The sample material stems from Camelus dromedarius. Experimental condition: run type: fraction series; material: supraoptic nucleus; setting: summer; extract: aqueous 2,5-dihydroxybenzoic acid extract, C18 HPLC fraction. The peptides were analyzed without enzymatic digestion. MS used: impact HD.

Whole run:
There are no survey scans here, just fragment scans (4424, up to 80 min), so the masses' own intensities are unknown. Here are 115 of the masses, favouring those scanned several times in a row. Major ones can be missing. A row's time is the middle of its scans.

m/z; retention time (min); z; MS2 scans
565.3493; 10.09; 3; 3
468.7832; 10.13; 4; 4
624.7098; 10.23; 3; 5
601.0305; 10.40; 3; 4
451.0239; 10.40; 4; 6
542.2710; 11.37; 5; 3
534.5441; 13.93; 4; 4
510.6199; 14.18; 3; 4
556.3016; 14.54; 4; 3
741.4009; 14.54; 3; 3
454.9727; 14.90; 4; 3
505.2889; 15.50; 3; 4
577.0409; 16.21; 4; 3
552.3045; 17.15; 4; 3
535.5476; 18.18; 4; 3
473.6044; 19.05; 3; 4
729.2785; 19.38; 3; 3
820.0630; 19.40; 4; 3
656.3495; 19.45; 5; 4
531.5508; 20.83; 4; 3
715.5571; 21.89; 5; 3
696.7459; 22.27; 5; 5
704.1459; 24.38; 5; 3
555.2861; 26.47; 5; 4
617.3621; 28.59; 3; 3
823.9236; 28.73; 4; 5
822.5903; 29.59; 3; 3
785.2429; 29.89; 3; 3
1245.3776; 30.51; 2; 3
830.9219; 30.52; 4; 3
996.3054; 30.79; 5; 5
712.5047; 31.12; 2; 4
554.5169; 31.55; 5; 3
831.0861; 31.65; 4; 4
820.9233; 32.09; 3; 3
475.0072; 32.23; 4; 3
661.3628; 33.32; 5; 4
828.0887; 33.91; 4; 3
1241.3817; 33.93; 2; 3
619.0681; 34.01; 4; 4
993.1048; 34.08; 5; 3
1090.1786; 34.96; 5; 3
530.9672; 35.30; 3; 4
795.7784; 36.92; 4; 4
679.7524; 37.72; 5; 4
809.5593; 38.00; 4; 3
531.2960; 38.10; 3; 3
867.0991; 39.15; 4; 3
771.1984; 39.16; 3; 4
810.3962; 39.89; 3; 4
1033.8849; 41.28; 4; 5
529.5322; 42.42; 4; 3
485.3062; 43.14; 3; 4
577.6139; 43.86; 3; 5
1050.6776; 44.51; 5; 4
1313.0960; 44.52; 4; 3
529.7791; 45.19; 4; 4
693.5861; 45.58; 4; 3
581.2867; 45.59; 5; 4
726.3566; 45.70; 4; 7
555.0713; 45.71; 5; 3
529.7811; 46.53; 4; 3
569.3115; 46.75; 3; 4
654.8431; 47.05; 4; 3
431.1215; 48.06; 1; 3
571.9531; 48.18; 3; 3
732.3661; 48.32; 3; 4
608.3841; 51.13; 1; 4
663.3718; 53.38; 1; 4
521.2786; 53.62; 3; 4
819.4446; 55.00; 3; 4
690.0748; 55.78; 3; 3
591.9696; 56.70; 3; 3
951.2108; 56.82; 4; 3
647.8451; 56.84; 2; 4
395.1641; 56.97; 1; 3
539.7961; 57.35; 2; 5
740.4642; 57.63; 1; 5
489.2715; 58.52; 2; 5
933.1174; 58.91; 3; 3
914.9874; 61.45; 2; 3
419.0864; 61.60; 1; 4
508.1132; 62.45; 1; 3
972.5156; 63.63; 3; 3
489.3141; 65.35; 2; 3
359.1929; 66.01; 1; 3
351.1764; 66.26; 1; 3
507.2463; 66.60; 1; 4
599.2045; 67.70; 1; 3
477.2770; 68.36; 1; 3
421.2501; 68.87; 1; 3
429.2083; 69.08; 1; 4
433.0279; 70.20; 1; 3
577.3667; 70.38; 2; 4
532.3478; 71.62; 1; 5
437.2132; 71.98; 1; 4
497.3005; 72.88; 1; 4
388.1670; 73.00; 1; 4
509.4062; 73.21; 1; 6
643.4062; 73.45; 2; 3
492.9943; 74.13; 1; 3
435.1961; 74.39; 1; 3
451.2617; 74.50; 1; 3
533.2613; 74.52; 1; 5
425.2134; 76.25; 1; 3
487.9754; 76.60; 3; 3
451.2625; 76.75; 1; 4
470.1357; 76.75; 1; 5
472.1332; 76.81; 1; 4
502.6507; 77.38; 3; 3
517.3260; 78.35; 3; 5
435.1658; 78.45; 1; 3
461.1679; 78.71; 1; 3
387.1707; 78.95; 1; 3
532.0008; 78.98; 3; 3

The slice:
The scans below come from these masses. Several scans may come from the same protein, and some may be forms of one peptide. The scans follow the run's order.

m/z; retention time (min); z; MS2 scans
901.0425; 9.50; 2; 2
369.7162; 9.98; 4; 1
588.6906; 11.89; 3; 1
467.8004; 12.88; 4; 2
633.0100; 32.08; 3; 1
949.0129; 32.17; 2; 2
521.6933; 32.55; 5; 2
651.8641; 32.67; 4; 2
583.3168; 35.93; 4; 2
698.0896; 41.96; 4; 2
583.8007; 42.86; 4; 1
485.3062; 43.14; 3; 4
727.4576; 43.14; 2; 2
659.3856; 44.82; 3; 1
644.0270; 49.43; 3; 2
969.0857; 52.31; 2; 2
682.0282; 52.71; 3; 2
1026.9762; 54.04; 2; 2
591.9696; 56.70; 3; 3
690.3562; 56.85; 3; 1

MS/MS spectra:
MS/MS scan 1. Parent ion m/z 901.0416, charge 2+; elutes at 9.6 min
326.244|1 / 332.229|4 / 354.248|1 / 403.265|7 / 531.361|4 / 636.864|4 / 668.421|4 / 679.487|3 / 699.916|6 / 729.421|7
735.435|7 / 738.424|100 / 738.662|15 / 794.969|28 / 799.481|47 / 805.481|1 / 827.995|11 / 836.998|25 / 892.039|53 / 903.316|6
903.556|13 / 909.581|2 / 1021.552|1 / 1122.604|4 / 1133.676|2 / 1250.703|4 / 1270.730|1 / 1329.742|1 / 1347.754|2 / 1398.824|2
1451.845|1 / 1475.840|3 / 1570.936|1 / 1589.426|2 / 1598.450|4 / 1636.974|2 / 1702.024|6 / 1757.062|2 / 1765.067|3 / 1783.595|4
Marked peaks: 332.229 is y3, 403.265 is y4, 531.361 is y5, 668.421 is y6, 805.481 is y7, 1021.552 is y9, 1122.604 is y10, 1250.703 is y11, 1475.840 is y13, 738.424 is y13^2, 794.969 is y14^2, 1702.024 is y15, 326.244 is b3, 679.487 is b6, 909.581 is b8, 1133.676 is b10, 1270.730 is b11, 1398.824 is b12, 699.916 is b12^2, 735.435 is b13^2, 799.481 is b14^2, 827.995 is b15^2, 729.421 is y13-H2O^2, 1570.936 is y14-H2O, 1451.845 is b13-H2O, 1636.974 is b15-H2O, 892.039 is precursor-H2O^2, 354.248 is PKK internal
Leading candidate: VLLPKKTESHHKAKGK
Estimated confidence: 0.95
Could also be: nothing close
Source protein: Histone H4 (Cadr_000022263, A0A5N4CQI7)

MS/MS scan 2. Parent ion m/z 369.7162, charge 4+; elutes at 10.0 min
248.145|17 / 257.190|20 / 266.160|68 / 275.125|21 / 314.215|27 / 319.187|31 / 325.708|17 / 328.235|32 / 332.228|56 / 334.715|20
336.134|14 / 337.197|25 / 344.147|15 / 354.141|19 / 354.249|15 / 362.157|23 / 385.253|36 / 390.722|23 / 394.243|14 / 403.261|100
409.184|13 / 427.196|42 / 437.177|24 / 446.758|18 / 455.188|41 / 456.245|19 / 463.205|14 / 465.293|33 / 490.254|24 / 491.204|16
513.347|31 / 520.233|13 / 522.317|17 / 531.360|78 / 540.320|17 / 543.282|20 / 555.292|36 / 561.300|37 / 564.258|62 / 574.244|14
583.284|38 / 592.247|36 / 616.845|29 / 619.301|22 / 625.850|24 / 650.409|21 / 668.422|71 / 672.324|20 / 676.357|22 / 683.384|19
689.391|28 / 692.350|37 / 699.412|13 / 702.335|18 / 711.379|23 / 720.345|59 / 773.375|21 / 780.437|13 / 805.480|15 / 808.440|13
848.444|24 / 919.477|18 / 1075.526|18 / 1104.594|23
Compared with scan 1, the neutral mass is about 325.23 Da lighter. The peaks in common include that scan's y3, y4, y5, y6 and y7. Shifted by that mass: scan 1's b6 to 354.249 (b3 here), b10 to 808.440 (b7 here).
Marked peaks: 332.228 is y3, 403.261 is y4, 531.360 is y5, 668.422 is y6, 334.715 is y6^2, 805.480 is y7, 446.758 is y8^2, 625.850 is y11^2, 354.249 is b3, 808.440 is b7, 314.215 is y3-H2O, 385.253 is y4-H2O, 1104.594 is y10-H2O, 616.845 is y11-H2O^2, 780.437 is a7, 328.235 is KAK internal, 337.197 is HKA internal, 344.147 is SHH-H2O internal, 354.141 is ESH internal, 362.157 is SHH internal, 455.188 is TESH internal, 465.293 is HKAK internal, 490.254 is SHHK internal
Leading candidate: PKKTESHHKAKGK
Estimated confidence: 0.99
Could also be: nothing close
Source protein: Histone H4 (Cadr_000022263, A0A5N4CQI7)

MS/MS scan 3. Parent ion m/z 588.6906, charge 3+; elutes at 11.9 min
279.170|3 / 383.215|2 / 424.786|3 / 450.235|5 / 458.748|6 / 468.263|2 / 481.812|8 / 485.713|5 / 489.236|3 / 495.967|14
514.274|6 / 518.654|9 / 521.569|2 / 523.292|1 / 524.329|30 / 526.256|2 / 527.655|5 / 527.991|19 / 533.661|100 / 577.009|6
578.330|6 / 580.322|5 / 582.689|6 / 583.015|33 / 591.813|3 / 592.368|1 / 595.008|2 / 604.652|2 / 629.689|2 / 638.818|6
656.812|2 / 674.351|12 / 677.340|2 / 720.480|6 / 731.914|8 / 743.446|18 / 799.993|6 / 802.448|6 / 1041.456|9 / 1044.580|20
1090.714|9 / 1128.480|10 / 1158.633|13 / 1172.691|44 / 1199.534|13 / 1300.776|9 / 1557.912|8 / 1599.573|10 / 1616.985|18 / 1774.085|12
Marked peaks: 279.170 is y2, 720.480 is y6, 424.786 is y7^2, 481.812 is y8^2, 1090.714 is y9, 674.351 is b6, 802.448 is b7, 458.748 is b8^2, 1044.580 is b9, 1172.691 is b10, 1300.776 is b11, 743.446 is b13^2, 799.993 is b14^2, 450.235 is b8-NH3^2, 578.330 is b10-NH3^2, 582.689 is precursor-H2O^3, 583.015 is precursor-NH3^3
Leading candidate: SSRTLEKNKKKGKIF
Estimated confidence: 0.99
Could also be: nothing close
Source protein: Septin (Septin-7, A0A5N4DZ17)

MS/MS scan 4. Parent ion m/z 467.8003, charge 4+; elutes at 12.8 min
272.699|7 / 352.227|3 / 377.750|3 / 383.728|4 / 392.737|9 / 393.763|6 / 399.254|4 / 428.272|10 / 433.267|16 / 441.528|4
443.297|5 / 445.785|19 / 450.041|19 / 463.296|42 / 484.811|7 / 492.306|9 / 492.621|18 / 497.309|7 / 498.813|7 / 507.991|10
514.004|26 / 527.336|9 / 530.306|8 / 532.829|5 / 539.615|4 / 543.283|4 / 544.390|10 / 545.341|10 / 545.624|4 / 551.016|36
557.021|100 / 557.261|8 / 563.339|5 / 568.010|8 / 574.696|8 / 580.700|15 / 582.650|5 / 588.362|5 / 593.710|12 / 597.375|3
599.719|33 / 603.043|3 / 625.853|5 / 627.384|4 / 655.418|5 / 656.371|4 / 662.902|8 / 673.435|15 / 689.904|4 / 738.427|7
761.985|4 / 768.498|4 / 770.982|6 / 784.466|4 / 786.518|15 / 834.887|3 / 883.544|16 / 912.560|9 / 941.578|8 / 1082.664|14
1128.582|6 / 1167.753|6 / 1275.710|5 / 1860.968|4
Marked peaks: 544.390 is y4, 272.699 is y4^2, 673.435 is y5, 786.518 is y6, 393.763 is y6^2, 443.297 is y7^2, 514.004 is y12^3, 557.021 is y13^3, 599.719 is y14^3, 450.041 is y14^4, 492.306 is b8^2, 1082.664 is b9, 399.254 is b10^3, 662.902 is b11^2, 574.696 is b14^3, 655.418 is y5-H2O, 768.498 is y6-H2O, 761.985 is y12-NH3^2, 532.829 is b9-H2O^2, 463.296 is precursor-H2O^4
Leading candidate: AKELRKEKVLEIRKK
Estimated confidence: 0.95
Could also be: nothing close
Source protein: Protein S100-A13 (Cadr_000024772, A0A5N4CNP9)

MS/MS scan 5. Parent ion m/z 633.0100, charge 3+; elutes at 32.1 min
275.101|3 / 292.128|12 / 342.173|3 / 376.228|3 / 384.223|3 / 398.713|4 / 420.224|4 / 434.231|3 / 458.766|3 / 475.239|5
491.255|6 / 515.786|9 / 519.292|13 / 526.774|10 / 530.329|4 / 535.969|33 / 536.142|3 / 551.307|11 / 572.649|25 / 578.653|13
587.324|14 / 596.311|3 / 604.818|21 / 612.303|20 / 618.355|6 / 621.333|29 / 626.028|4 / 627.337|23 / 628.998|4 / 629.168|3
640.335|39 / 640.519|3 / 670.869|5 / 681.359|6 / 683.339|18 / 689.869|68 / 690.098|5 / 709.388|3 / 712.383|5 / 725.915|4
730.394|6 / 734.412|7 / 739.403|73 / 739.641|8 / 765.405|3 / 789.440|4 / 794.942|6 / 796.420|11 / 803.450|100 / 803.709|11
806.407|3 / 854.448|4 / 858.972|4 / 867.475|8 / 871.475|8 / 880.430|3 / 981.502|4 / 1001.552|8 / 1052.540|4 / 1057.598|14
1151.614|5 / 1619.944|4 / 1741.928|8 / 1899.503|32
Marked peaks: 475.239 is y3, 612.303 is y4, 683.339 is y5, 342.173 is y5^2, 796.420 is y6, 398.713 is y6^2, 434.231 is y7^2, 981.502 is y8, 491.255 is y8^2, 1052.540 is y9, 526.774 is y9^2, 1151.614 is y10, 604.818 is y11^2, 640.335 is y12^2, 689.869 is y13^2, 739.403 is y14^2, 803.450 is y15^2, 535.969 is y15^3, 578.653 is y16^3, 292.128 is b2, 420.224 is b3, 519.292 is b4, 618.355 is b5, 458.766 is b9^2, 515.786 is b10^2, 551.307 is b11^2, 1741.928 is b16, 871.475 is b16^2, 596.311 is y11-NH3^2, 681.359 is y13-NH3^2, 794.942 is y15-NH3^2, 858.972 is y16-NH3^2, 275.101 is b2-NH3, 627.337 is precursor-NH3^3
Leading candidate: YQKVVAGVANALAHRYH
Estimated confidence: 0.99
Could also be: nothing close
Source protein: Hemoglobin subunit beta (HBB, P68231) (or a close relative)

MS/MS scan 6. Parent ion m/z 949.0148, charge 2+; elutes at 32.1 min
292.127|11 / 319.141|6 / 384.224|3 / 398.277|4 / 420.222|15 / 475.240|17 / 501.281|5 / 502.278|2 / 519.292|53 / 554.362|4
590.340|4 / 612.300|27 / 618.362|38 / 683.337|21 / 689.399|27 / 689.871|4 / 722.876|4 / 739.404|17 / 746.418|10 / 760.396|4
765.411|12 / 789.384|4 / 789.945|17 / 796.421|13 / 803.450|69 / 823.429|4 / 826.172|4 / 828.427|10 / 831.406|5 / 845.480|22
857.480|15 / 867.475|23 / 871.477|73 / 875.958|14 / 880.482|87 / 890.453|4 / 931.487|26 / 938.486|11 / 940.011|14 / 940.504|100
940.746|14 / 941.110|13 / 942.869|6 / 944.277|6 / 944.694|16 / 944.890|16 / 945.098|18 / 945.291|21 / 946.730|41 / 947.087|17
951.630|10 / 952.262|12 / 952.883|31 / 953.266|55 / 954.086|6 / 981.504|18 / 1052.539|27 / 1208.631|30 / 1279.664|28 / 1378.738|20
Same neutral mass as scan 5, at another charge and at about the same time. Shared peaks include that scan's y4, y5, y6, y8, y9, y13^2, y14^2 and y15^2.
Marked peaks: 319.141 is y2, 475.240 is y3, 612.300 is y4, 683.337 is y5, 796.421 is y6, 981.504 is y8, 1052.539 is y9, 1208.631 is y11, 1279.664 is y12, 1378.738 is y13, 689.871 is y13^2, 739.404 is y14^2, 803.450 is y15^2, 292.127 is b2, 420.222 is b3, 519.292 is b4, 618.362 is b5, 689.399 is b6, 746.418 is b7, 845.480 is b8, 789.945 is b15^2, 871.477 is b16^2, 501.281 is b4-H2O, 940.011 is precursor-H2O^2, 940.504 is precursor-NH3^2, 398.277 is KVVA internal
Leading candidate: YQKVVAGVANALAHRYH
Estimated confidence: 0.99
Could also be: nothing close
Source protein: Hemoglobin subunit beta (HBB, P68231) (or a close relative)

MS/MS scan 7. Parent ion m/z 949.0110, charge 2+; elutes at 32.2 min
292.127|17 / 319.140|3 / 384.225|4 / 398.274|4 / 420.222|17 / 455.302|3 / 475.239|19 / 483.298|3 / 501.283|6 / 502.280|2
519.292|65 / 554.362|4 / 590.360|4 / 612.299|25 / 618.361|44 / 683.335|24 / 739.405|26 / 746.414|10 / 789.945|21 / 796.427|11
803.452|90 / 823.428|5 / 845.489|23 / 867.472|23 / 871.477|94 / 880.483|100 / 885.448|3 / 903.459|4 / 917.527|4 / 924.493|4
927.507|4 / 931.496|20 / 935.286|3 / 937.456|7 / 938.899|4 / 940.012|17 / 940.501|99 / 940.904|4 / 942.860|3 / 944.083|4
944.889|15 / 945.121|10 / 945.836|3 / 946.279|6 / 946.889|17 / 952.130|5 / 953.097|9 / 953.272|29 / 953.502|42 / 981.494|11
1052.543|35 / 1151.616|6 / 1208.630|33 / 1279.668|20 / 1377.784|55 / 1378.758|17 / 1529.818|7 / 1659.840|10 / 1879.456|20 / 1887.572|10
The same neutral mass as scan 5, in a different charge state and at about the same time. Recurring here: that scan's y4, y5, y6, y8, y9, y10, y14^2 and y15^2.
Marked peaks: 319.140 is y2, 475.239 is y3, 612.299 is y4, 683.335 is y5, 796.427 is y6, 867.472 is y7, 981.494 is y8, 1052.543 is y9, 1151.616 is y10, 1208.630 is y11, 1279.668 is y12, 739.405 is y14^2, 803.452 is y15^2, 292.127 is b2, 420.222 is b3, 519.292 is b4, 618.361 is b5, 746.414 is b7, 845.489 is b8, 789.945 is b15^2, 871.477 is b16^2, 501.283 is b4-H2O, 940.012 is precursor-H2O^2, 940.501 is precursor-NH3^2, 398.274 is KVVA internal
Leading candidate: YQKVVAGVANALAHRYH
Estimated confidence: 0.99
Could also be: nothing close
Source protein: Hemoglobin subunit beta (HBB, P68231) (or a close relative)

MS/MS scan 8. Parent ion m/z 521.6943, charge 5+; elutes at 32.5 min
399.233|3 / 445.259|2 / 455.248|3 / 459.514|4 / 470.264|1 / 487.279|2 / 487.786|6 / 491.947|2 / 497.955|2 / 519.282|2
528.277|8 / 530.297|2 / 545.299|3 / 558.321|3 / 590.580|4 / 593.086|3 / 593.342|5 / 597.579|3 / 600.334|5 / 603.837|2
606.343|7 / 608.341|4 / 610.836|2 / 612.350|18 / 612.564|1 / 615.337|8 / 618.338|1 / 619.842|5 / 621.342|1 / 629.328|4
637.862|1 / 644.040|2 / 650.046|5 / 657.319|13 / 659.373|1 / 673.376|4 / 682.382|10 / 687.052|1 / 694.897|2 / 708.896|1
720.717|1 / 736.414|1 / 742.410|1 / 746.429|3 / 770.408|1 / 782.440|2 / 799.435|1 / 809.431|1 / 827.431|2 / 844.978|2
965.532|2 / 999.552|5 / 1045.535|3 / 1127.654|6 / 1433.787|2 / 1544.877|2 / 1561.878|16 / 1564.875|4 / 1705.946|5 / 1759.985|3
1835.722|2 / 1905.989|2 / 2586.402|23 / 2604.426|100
Marked peaks: 682.382 is y12^2, 746.429 is y13^2, 497.955 is y13^3, 593.342 is y16^3, 612.350 is y17^3, 650.046 is y18^3, 399.233 is b3, 528.277 is b4, 657.319 is b5, 770.408 is b6, 827.431 is b7, 621.342 is b11^2, 600.334 is y11-NH3^2, 673.376 is y12-H2O^2, 1544.877 is y14-H2O, 629.328 is a5, 742.410 is a6, 2604.426 is precursor
Leading candidate: RIEEELGSKAKFAGRSFRNPLAK
Estimated confidence: 0.90
Could also be: nothing close
Source protein: Enolase (Cadr_000013178, A0A5N4DC45)

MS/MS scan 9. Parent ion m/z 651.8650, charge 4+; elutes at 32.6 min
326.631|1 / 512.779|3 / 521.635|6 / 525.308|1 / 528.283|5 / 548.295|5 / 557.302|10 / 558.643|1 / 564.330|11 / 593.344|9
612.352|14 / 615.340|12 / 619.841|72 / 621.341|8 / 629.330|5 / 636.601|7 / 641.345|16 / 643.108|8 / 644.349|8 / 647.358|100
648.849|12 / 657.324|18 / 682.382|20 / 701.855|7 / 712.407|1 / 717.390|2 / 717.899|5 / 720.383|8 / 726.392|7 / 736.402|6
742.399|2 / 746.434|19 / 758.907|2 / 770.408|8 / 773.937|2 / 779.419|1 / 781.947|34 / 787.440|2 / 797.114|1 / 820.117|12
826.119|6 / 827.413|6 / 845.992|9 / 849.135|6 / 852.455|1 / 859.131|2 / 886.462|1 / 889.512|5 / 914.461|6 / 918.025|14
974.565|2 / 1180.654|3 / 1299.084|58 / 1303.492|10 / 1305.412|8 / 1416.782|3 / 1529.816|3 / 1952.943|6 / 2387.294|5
The same neutral mass as scan 8, at another charge and at about the same time. Recurring here: scan 8's b5, b6, b7, b11^2, y12^2, y13^2, y16^3 and y17^3.
Marked peaks: 682.382 is y12^2, 746.434 is y13^2, 781.947 is y14^2, 521.635 is y14^3, 845.992 is y15^2, 564.330 is y15^3, 889.512 is y16^2, 593.344 is y16^3, 918.025 is y17^2, 612.352 is y17^3, 974.565 is y18^2, 528.283 is b4, 657.324 is b5, 770.408 is b6, 827.413 is b7, 914.461 is b8, 557.302 is b10^2, 621.341 is b11^2, 758.907 is b14^2, 726.392 is b19^3, 2387.294 is b21, 820.117 is b22^3, 525.308 is y5-NH3, 512.779 is b9-H2O^2, 548.295 is b10-H2O^2, 886.462 is a8, 647.358 is precursor-H2O^4
Leading candidate: RIEEELGSKAKFAGRSFRNPLAK
Estimated confidence: 0.99
Could also be: nothing close
Source protein: Enolase (Cadr_000013178, A0A5N4DC45)

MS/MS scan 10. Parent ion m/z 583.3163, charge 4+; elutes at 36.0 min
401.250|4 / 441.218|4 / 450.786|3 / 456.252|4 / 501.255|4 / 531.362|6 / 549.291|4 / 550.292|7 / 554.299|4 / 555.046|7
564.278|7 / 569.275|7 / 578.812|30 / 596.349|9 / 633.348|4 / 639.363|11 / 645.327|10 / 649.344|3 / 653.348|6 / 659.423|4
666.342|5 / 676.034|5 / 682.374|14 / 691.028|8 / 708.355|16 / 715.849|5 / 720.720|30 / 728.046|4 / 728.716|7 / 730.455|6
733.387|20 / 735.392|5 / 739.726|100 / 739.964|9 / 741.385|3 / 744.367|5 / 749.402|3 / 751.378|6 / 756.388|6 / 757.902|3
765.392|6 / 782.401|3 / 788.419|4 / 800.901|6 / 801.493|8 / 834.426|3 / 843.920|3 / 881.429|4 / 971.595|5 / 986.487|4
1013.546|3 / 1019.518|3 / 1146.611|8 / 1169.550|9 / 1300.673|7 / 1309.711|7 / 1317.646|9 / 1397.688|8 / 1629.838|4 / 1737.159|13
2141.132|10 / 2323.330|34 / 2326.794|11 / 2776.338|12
Marked peaks: 531.362 is y5, 659.423 is y6, 730.455 is y7, 801.493 is y8, 401.250 is y8^2, 450.786 is y9^2, 971.595 is y10, 596.349 is y17^3, 639.363 is y18^3, 682.374 is y19^3, 720.720 is y20^3, 739.726 is y21^3, 555.046 is y21^4, 550.292 is b10^2, 715.849 is b13^2, 765.392 is b14^2, 800.901 is b15^2, 728.716 is b21^3, 756.388 is b14-H2O^2, 1019.518 is b20-H2O^2, 578.812 is precursor-H2O^4
Leading candidate: LGDEETVRKAMEAVAAQGKAKK
Estimated confidence: 0.99
Could also be: nothing close
Source protein: Phosphoglycerate mutase (Cadr_000009383, A0A5N4DKB4)

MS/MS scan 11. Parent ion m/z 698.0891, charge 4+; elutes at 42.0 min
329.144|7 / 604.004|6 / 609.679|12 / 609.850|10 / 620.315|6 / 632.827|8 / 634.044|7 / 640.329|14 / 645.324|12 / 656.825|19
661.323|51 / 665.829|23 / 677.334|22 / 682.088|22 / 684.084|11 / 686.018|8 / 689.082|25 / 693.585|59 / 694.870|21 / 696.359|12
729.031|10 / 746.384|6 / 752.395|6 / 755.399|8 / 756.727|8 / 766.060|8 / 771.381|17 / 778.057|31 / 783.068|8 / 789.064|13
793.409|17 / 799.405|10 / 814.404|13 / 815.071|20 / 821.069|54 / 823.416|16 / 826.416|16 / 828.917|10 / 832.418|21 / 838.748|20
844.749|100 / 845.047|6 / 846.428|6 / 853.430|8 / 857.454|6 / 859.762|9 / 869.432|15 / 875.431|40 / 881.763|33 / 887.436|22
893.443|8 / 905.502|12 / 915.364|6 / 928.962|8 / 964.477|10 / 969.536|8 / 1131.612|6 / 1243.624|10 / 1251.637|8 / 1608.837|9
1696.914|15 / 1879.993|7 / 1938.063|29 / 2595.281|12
Marked peaks: 828.917 is y14^2, 893.443 is y15^2, 928.962 is y16^2, 964.477 is y17^2, 686.018 is y18^3, 729.031 is y19^3, 778.057 is y20^3, 821.069 is y21^3, 844.749 is y22^3, 887.436 is y23^3, 665.829 is y23^4, 329.144 is b3, 832.418 is b22^3, 875.431 is b23^3, 755.399 is y13-H2O^2, 682.088 is precursor-CH4SO^4, 693.585 is precursor-H2O^4
Leading candidate: [Acetyl]-SQAEFEKAAEEVKHLKTKPADDEM[Oxidation]
Estimated confidence: 0.98
Could also be: nothing close
Source protein: Acyl-CoA-binding protein (Cadr_000006694, A0A5N4E7I5)

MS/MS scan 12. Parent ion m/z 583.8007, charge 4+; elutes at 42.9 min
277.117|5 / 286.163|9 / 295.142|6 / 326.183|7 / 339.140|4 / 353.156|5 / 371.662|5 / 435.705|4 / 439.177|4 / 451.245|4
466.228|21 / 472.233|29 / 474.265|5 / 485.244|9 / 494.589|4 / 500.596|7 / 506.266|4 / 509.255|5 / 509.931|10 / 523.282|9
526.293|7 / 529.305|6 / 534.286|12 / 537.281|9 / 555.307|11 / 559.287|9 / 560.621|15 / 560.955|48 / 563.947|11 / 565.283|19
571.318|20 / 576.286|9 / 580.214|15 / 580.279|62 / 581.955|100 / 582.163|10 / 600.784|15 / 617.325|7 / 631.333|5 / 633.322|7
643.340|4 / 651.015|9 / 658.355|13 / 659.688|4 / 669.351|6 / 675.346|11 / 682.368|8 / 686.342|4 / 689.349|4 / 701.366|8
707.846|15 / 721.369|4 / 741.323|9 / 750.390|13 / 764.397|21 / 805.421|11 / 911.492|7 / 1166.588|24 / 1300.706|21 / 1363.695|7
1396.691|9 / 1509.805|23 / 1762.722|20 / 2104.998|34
Marked peaks: 474.265 is y4, 571.318 is y5, 286.163 is y5^2, 658.355 is y6, 805.421 is y7, 600.784 is b11^2, 707.846 is b13^2, 472.233 is b13^3, 764.397 is b14^2, 509.931 is b14^3, 451.245 is y8-NH3^2, 1396.691 is b13-H2O, 1166.588 is precursor^2
Leading candidate: [Acetyl]-SRGSSAGFDRHITIFSPEGRL
Estimated confidence: 0.90
Could also be: nothing close
Source protein: Proteasome subunit alpha type (Cadr_000005876, A0A5N4E4Z8)

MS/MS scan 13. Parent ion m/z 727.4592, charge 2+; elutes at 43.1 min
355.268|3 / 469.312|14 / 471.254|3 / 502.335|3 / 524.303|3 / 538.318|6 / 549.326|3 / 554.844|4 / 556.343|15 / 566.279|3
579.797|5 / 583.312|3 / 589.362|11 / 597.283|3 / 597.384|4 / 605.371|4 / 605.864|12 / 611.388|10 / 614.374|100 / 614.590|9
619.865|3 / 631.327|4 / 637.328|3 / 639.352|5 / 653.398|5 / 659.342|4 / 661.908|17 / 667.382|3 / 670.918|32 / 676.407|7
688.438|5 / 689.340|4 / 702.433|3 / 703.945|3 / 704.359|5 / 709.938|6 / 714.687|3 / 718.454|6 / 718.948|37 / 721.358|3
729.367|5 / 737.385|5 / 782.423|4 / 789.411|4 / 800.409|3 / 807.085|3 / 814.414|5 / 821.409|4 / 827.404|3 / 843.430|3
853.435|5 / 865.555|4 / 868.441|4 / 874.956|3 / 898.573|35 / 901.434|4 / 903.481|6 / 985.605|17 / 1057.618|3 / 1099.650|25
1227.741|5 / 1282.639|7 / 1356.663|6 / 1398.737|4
Marked peaks: 502.335 is y4, 589.362 is y5, 688.438 is y6, 898.573 is y8, 985.605 is y9, 1099.650 is y10, 1227.741 is y11, 614.374 is y11^2, 670.918 is y12^2, 355.268 is b3, 469.312 is b4, 556.343 is b5, 653.398 is b6, 865.555 is b8, 554.844 is b10^2, 611.388 is b11^2, 661.908 is b12^2, 605.371 is y11-H2O^2, 605.864 is y11-NH3^2, 718.454 is precursor-H2O^2, 718.948 is precursor-NH3^2
Leading candidate: LLKNSPLVSRLTL
Estimated confidence: 0.99
Could also be: nothing close
Source protein: Malate dehydrogenase (Cadr_000023726, A0A5N4CXG3)

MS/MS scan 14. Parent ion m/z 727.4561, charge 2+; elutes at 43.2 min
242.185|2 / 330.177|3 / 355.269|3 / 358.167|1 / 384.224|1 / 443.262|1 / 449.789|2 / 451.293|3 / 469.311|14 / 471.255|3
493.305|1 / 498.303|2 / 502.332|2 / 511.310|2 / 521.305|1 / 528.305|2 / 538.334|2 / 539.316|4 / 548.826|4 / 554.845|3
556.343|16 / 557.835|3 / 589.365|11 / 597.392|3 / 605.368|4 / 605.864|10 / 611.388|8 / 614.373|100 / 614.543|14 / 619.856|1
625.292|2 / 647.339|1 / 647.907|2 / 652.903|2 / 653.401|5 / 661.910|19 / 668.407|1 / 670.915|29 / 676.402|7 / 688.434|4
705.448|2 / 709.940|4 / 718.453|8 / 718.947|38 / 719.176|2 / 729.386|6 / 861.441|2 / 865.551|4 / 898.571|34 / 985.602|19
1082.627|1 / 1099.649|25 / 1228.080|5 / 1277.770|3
The same precursor as scan 13 and at about the same time. The peaks in common include that scan's y4, y5, y6, y8, y9, y10, y11^2 and y12^2.
Marked peaks: 502.332 is y4, 589.365 is y5, 688.434 is y6, 898.571 is y8, 449.789 is y8^2, 985.602 is y9, 493.305 is y9^2, 1099.649 is y10, 614.373 is y11^2, 670.915 is y12^2, 355.269 is b3, 469.311 is b4, 556.343 is b5, 653.401 is b6, 865.551 is b8, 554.845 is b10^2, 611.388 is b11^2, 661.910 is b12^2, 1082.627 is y10-NH3, 605.368 is y11-H2O^2, 605.864 is y11-NH3^2, 538.334 is b5-H2O, 539.316 is b5-NH3, 652.903 is b12-H2O^2, 718.453 is precursor-H2O^2, 718.947 is precursor-NH3^2, 242.185 is LK internal, 330.177 is KNS internal, 443.262 is LKNS internal
Leading candidate: LLKNSPLVSRLTL
Estimated confidence: 0.99
Could also be: nothing close
Source protein: Malate dehydrogenase (Cadr_000023726, A0A5N4CXG3)

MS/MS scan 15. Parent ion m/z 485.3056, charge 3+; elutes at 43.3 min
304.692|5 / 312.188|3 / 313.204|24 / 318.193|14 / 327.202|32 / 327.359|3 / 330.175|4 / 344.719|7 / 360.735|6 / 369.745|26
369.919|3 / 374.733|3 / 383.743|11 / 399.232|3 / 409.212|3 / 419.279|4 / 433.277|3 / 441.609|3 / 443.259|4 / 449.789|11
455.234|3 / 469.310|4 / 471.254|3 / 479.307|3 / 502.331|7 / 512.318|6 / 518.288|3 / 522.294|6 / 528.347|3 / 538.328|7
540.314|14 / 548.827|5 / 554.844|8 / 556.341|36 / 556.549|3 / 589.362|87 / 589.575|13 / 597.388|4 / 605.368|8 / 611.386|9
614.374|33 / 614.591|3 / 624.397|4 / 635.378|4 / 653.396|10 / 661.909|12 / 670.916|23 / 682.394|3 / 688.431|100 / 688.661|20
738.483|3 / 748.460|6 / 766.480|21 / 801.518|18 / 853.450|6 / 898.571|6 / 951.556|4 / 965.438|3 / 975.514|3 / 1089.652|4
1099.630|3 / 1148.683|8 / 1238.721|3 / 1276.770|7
The same neutral mass as scan 14, in a different charge state and at about the same time. The peaks in common include that scan's y4, y5, y6, y8, y8^2, y10, y11^2 and y12^2.
Marked peaks: 502.331 is y4, 589.362 is y5, 688.431 is y6, 344.719 is y6^2, 801.518 is y7, 898.571 is y8, 449.789 is y8^2, 1099.630 is y10, 614.374 is y11^2, 670.916 is y12^2, 469.310 is b4, 556.341 is b5, 653.396 is b6, 327.202 is b6^2, 766.480 is b7, 383.743 is b7^2, 433.277 is b8^2, 554.844 is b10^2, 611.386 is b11^2, 661.909 is b12^2, 605.368 is y11-H2O^2, 538.328 is b5-H2O, 635.378 is b6-H2O, 318.193 is b6-H2O^2, 748.460 is b7-H2O, 374.733 is b7-H2O^2, 528.347 is a5, 738.483 is a7, 479.307 is precursor-H2O^3, 330.175 is KNS internal, 443.259 is LKNS internal
Leading candidate: LLKNSPLVSRLTL
Estimated confidence: 0.99
Could also be: nothing close
Source protein: Malate dehydrogenase (Cadr_000023726, A0A5N4CXG3)

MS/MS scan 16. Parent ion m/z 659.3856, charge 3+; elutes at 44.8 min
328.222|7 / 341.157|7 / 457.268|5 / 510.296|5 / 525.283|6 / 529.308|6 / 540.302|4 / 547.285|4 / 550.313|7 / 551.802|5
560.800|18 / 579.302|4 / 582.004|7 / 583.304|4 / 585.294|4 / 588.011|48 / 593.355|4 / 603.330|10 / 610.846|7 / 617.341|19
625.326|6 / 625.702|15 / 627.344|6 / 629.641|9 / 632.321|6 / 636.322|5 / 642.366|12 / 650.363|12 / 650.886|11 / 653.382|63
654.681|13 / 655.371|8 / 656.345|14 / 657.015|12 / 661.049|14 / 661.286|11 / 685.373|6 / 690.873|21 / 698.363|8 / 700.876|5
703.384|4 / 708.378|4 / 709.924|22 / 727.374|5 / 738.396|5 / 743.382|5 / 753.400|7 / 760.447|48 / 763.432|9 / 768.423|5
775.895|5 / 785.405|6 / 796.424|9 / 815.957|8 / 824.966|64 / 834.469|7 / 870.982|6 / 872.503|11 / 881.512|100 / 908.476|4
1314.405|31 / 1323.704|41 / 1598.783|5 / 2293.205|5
Marked peaks: 763.432 is y7, 834.469 is y8, 510.296 is y10^2, 653.382 is y13^2, 709.924 is y14^2, 760.447 is y15^2, 824.966 is y16^2, 550.313 is y16^3, 881.512 is y17^2, 588.011 is y17^3, 625.702 is y18^3, 328.222 is b3, 457.268 is b4, 815.957 is y16-H2O^2, 872.503 is y17-H2O^2, 540.302 is b5-H2O
Leading candidate: TLLETLGKTGKAVSYLGPK
Estimated confidence: 0.90
Could also be: nothing close
Source protein: Copper transport protein ATOX1 (Cadr_000004922, A0A5N4ECW3)

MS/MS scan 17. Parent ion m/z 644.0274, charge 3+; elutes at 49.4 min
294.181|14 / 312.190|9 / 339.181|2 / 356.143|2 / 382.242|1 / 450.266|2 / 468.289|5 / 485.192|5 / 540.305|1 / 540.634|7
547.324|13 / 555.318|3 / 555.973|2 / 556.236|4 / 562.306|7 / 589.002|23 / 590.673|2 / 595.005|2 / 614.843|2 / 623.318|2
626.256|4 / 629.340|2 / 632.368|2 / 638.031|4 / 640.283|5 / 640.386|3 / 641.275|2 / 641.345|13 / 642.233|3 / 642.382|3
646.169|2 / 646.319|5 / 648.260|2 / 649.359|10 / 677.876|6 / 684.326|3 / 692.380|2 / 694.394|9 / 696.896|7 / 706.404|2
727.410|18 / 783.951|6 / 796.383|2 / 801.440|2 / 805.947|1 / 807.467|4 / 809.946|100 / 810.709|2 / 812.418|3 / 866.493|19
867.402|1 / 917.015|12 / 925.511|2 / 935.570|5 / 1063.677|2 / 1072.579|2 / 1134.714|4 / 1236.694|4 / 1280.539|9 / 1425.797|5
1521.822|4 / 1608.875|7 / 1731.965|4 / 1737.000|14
Marked peaks: 450.266 is y4, 547.324 is y5, 694.394 is y6, 807.467 is y7, 935.570 is y8, 468.289 is y8^2, 1063.677 is y9, 1134.714 is y10, 632.368 is y11^2, 696.896 is y12^2, 1521.822 is y13, 809.946 is y14^2, 1731.965 is y15, 866.493 is y15^2, 917.015 is y16^2, 312.190 is b3, 796.383 is b7, 867.402 is b8, 562.306 is b10^2, 1236.694 is b11, 692.380 is b12^2, 1608.875 is b14, 339.181 is y6-NH3^2, 801.440 is y14-NH3^2, 294.181 is b3-H2O, 638.031 is precursor-H2O^3, 356.143 is PEE internal, 382.242 is PKGV internal
Leading candidate: PTIPEEEAKKLFPKGVF
Estimated confidence: 0.99
Could also be: nothing close
Source protein: Peroxiredoxin-6 (Cadr_000024370, A0A5N4CNM0)

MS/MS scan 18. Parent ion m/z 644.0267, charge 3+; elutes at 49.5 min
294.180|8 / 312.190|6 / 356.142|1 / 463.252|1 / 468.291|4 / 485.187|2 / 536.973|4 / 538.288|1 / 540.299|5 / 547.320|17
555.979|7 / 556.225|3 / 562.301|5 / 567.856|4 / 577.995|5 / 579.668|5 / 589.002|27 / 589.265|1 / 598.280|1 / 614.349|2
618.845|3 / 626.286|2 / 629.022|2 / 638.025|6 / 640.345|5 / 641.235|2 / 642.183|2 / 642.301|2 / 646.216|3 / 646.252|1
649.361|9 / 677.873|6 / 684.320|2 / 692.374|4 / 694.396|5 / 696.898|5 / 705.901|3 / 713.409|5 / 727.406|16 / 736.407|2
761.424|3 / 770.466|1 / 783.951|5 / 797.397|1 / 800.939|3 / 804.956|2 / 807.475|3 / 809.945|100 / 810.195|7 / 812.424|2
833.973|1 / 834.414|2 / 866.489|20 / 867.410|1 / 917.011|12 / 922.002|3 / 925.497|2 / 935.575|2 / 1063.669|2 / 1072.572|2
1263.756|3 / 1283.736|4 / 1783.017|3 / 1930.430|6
The same precursor as scan 17 and at about the same time. Recurring here: that scan's y7, y8, y8^2, y9, y12^2, y14^2, y15^2 and y16^2.
Marked peaks: 547.320 is y5, 694.396 is y6, 807.475 is y7, 935.575 is y8, 468.291 is y8^2, 1063.669 is y9, 567.856 is y10^2, 1263.756 is y11, 696.898 is y12^2, 761.424 is y13^2, 809.945 is y14^2, 540.299 is y14^3, 866.489 is y15^2, 577.995 is y15^3, 917.011 is y16^2, 312.190 is b3, 538.288 is b5, 867.410 is b8, 562.301 is b10^2, 618.845 is b11^2, 692.374 is b12^2, 804.956 is b14^2, 800.939 is y14-H2O^2, 294.180 is b3-H2O, 638.025 is precursor-H2O^3, 485.187 is PEEE internal, 556.225 is PEEEA internal, 684.320 is PEEEAK internal
Leading candidate: PTIPEEEAKKLFPKGVF
Estimated confidence: 0.99
Could also be: nothing close
Source protein: Peroxiredoxin-6 (Cadr_000024370, A0A5N4CNM0)

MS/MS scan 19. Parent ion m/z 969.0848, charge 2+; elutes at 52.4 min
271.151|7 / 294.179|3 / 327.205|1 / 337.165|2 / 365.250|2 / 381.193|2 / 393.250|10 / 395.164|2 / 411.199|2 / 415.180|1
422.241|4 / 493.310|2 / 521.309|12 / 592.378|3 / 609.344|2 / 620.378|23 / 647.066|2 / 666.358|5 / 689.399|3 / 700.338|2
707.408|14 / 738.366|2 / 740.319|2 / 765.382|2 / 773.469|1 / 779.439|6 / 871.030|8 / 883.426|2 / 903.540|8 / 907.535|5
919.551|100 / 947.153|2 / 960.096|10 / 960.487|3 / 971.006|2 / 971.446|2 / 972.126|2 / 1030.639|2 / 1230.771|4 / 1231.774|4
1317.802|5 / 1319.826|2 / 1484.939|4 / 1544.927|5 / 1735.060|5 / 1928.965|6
Marked peaks: 609.344 is y5, 666.358 is y6, 779.439 is y7, 907.535 is y8, 1230.771 is y11, 1317.802 is y12, 1544.927 is y14, 871.030 is y16^2, 919.551 is y17^2, 294.179 is b3, 393.250 is b4, 521.309 is b5, 620.378 is b6, 707.408 is b7, 1030.639 is b10, 1484.939 is b14, 1735.060 is b16, 903.540 is b17^2, 689.399 is b7-H2O, 960.096 is precursor-H2O^2, 327.205 is VQV internal, 422.241 is PPVQ internal, 1231.774 is y11 13C
Leading candidate: VPPVQVSPLIKLGRYSAL
Estimated confidence: 0.99
Could also be: nothing close
Source protein: ATP synthase F(0) complex subunit e, mitochondrial (Cadr_000002413, A0A5N4EFB2)

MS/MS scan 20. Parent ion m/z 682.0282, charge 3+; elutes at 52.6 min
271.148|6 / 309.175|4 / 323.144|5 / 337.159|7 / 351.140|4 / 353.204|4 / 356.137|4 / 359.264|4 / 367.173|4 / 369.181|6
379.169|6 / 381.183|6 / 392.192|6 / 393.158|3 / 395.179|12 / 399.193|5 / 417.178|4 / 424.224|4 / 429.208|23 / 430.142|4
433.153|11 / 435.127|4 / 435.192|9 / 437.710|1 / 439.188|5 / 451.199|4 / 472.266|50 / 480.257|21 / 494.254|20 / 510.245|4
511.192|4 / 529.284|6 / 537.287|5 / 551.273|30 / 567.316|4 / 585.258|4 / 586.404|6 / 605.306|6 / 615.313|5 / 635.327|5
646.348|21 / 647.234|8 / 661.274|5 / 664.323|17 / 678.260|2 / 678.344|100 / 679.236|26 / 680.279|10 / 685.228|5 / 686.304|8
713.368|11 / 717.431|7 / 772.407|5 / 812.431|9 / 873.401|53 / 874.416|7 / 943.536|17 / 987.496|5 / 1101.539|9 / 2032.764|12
Marked peaks: 359.264 is y3, 717.431 is y6, 943.536 is y8, 472.266 is y8^2, 529.284 is y9^2, 874.416 is b7, 437.710 is b7^2, 987.496 is b8, 494.254 is b8^2, 1101.539 is b9, 551.273 is b9^2, 664.323 is b11^2, 713.368 is PEMLNK internal
Leading candidate: MQLKPM[Oxidation]EINPEMLNKVL
Estimated confidence: 0.75
Could also be: M[Oxidation]QLKPMEINPEMLNKVL (0.15)
Localization is not certain.
Source protein: Ubiquitin carboxyl-terminal hydrolase (Cadr_000002128, A0A5N4EGQ9)

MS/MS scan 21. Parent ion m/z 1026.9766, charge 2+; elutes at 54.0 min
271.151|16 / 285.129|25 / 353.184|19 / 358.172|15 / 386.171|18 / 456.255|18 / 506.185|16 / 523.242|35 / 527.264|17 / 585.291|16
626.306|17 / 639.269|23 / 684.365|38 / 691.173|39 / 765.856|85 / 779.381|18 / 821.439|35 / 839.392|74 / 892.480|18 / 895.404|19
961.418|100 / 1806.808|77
Marked peaks: 523.242 is y4, 386.171 is b4, 585.291 is b6, 684.365 is b7, 821.439 is b8, 892.480 is b9, 765.856 is b14^2, 839.392 is b15^2, 1806.808 is b16, 961.418 is b17^2, 895.404 is b16-NH3^2, 358.172 is a4
Leading candidate: AANEKAVHADFFNDFEDL
Estimated confidence: 0.99
Could also be: nothing close
Source protein: COP9 signalosome complex subunit 9 (Cadr_000007633, A0A5N4E798)

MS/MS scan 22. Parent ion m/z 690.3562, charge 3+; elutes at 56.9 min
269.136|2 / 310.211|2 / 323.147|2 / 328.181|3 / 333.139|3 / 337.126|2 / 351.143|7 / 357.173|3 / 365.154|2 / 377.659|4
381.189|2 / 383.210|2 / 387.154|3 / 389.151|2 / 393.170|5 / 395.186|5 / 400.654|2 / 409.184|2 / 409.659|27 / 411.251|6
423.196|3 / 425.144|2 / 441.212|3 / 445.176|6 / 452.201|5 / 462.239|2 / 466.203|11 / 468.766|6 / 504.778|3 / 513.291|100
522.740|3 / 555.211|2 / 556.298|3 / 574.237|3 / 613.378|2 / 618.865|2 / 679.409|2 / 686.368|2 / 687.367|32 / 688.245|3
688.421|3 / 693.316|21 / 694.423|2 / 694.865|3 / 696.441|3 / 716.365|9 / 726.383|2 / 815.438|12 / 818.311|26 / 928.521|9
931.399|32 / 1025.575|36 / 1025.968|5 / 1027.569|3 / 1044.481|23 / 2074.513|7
Marked peaks: 333.139 is y3, 716.365 is y6, 815.438 is y7, 928.521 is y8, 1025.575 is y9, 513.291 is y9^2, 574.237 is b5, 818.311 is b7, 409.659 is b7^2, 931.399 is b8, 466.203 is b8^2, 1044.481 is b9, 522.740 is b9^2, 504.778 is y9-NH3^2, 400.654 is b7-H2O^2, 310.211 is PLV internal
Leading candidate: [Acetyl]-GNRGM[Oxidation]EDLIPLVNRLQDA
Estimated confidence: 0.90
Could also be: nothing close
Source protein: dynamin GTPase (Dynamin-1, A0A5N4EB17)

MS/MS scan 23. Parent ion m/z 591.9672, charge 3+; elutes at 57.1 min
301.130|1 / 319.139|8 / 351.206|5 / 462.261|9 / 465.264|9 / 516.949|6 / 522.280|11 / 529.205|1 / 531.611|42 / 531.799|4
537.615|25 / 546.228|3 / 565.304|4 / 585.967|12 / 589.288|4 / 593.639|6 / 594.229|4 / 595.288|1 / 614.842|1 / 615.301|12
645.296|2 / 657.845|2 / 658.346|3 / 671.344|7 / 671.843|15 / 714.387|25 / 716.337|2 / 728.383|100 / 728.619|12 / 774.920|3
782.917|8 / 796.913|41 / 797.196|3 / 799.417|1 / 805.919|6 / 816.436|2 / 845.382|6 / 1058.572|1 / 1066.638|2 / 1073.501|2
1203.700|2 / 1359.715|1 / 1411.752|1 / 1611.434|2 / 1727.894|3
Marked peaks: 319.139 is y2, 351.206 is y5^2, 816.436 is y6, 465.264 is y7^2, 1058.572 is y8, 565.304 is y9^2, 614.842 is y10^2, 462.261 is y11^3, 546.228 is b4, 645.296 is b5, 716.337 is b6, 845.382 is b7, 1073.501 is b9, 615.301 is b10^2, 671.843 is b11^2, 728.383 is b12^2, 796.913 is b13^2, 301.130 is y2-H2O, 799.417 is y6-NH3, 529.205 is b4-NH3, 585.967 is precursor-H2O^3
Leading candidate: [Gln->pyro-Glu]-QYDRVAELDRLLHY
Estimated confidence: 0.99
Could also be: nothing close
Source protein: Secretogranin-1 (Cadr_000021421, A0A5N4CV86)

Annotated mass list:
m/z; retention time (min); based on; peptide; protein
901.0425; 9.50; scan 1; VLLPKKTESHHKAKGK; Histone H4 (A0A5N4CQI7)
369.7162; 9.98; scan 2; PKKTESHHKAKGK; Histone H4 (A0A5N4CQI7)
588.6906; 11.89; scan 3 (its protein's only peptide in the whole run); SSRTLEKNKKKGKIF; Septin-7 (rests on one peptide)
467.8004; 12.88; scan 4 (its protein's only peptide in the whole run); AKELRKEKVLEIRKK; Protein S100-A13 (A0A5N4CNP9) (rests on one peptide)
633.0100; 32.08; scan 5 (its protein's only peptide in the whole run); YQKVVAGVANALAHRYH; HBB (or a close relative) (rests on one peptide)
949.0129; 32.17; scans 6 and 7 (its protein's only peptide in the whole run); YQKVVAGVANALAHRYH; HBB (or a close relative) (rests on one peptide)
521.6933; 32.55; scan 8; RIEEELGSKAKFAGRSFRNPLAK; Enolase (A0A5N4DC45)
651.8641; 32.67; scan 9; RIEEELGSKAKFAGRSFRNPLAK; Enolase (A0A5N4DC45)
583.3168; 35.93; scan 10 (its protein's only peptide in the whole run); LGDEETVRKAMEAVAAQGKAKK; Phosphoglycerate mutase (A0A5N4DKB4) (rests on one peptide)
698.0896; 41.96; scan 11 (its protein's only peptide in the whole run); [Acetyl]-SQAEFEKAAEEVKHLKTKPADDEM[Oxidation]; Acyl-CoA-binding protein (A0A5N4E7I5) (rests on one peptide)
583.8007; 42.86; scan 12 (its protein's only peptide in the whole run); [Acetyl]-SRGSSAGFDRHITIFSPEGRL; Proteasome subunit alpha type (A0A5N4E4Z8) (rests on one peptide)
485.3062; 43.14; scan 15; LLKNSPLVSRLTL; Malate dehydrogenase (A0A5N4CXG3)
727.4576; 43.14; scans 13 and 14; LLKNSPLVSRLTL; Malate dehydrogenase (A0A5N4CXG3)
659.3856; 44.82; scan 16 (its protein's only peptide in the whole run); TLLETLGKTGKAVSYLGPK; Copper transport protein ATOX1 (A0A5N4ECW3) (rests on one peptide)
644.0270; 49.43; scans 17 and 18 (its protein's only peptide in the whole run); PTIPEEEAKKLFPKGVF; Peroxiredoxin-6 (A0A5N4CNM0) (rests on one peptide)
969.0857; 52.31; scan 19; VPPVQVSPLIKLGRYSAL; ATP synthase F(0) complex subunit e, mitochondrial (A0A5N4EFB2)
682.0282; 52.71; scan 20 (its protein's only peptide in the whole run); MQLKPM[Oxidation]EINPEMLNKVL (site uncertain); Ubiquitin carboxyl-terminal hydrolase (A0A5N4EGQ9) (rests on one peptide)
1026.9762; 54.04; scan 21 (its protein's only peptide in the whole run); AANEKAVHADFFNDFEDL; COP9 signalosome complex subunit 9 (A0A5N4E798) (rests on one peptide)
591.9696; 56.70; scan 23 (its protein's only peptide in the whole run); [Gln->pyro-Glu]-QYDRVAELDRLLHY; Secretogranin-1 (A0A5N4CV86) (rests on one peptide)
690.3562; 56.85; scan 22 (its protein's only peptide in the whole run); [Acetyl]-GNRGM[Oxidation]EDLIPLVNRLQDA; Dynamin-1 (rests on one peptide)

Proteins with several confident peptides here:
- Scans 1 and 2: 2 peptides of Histone H4 (Cadr_000022263, A0A5N4CQI7). These scans cover residues 115-130 of its 308 residues.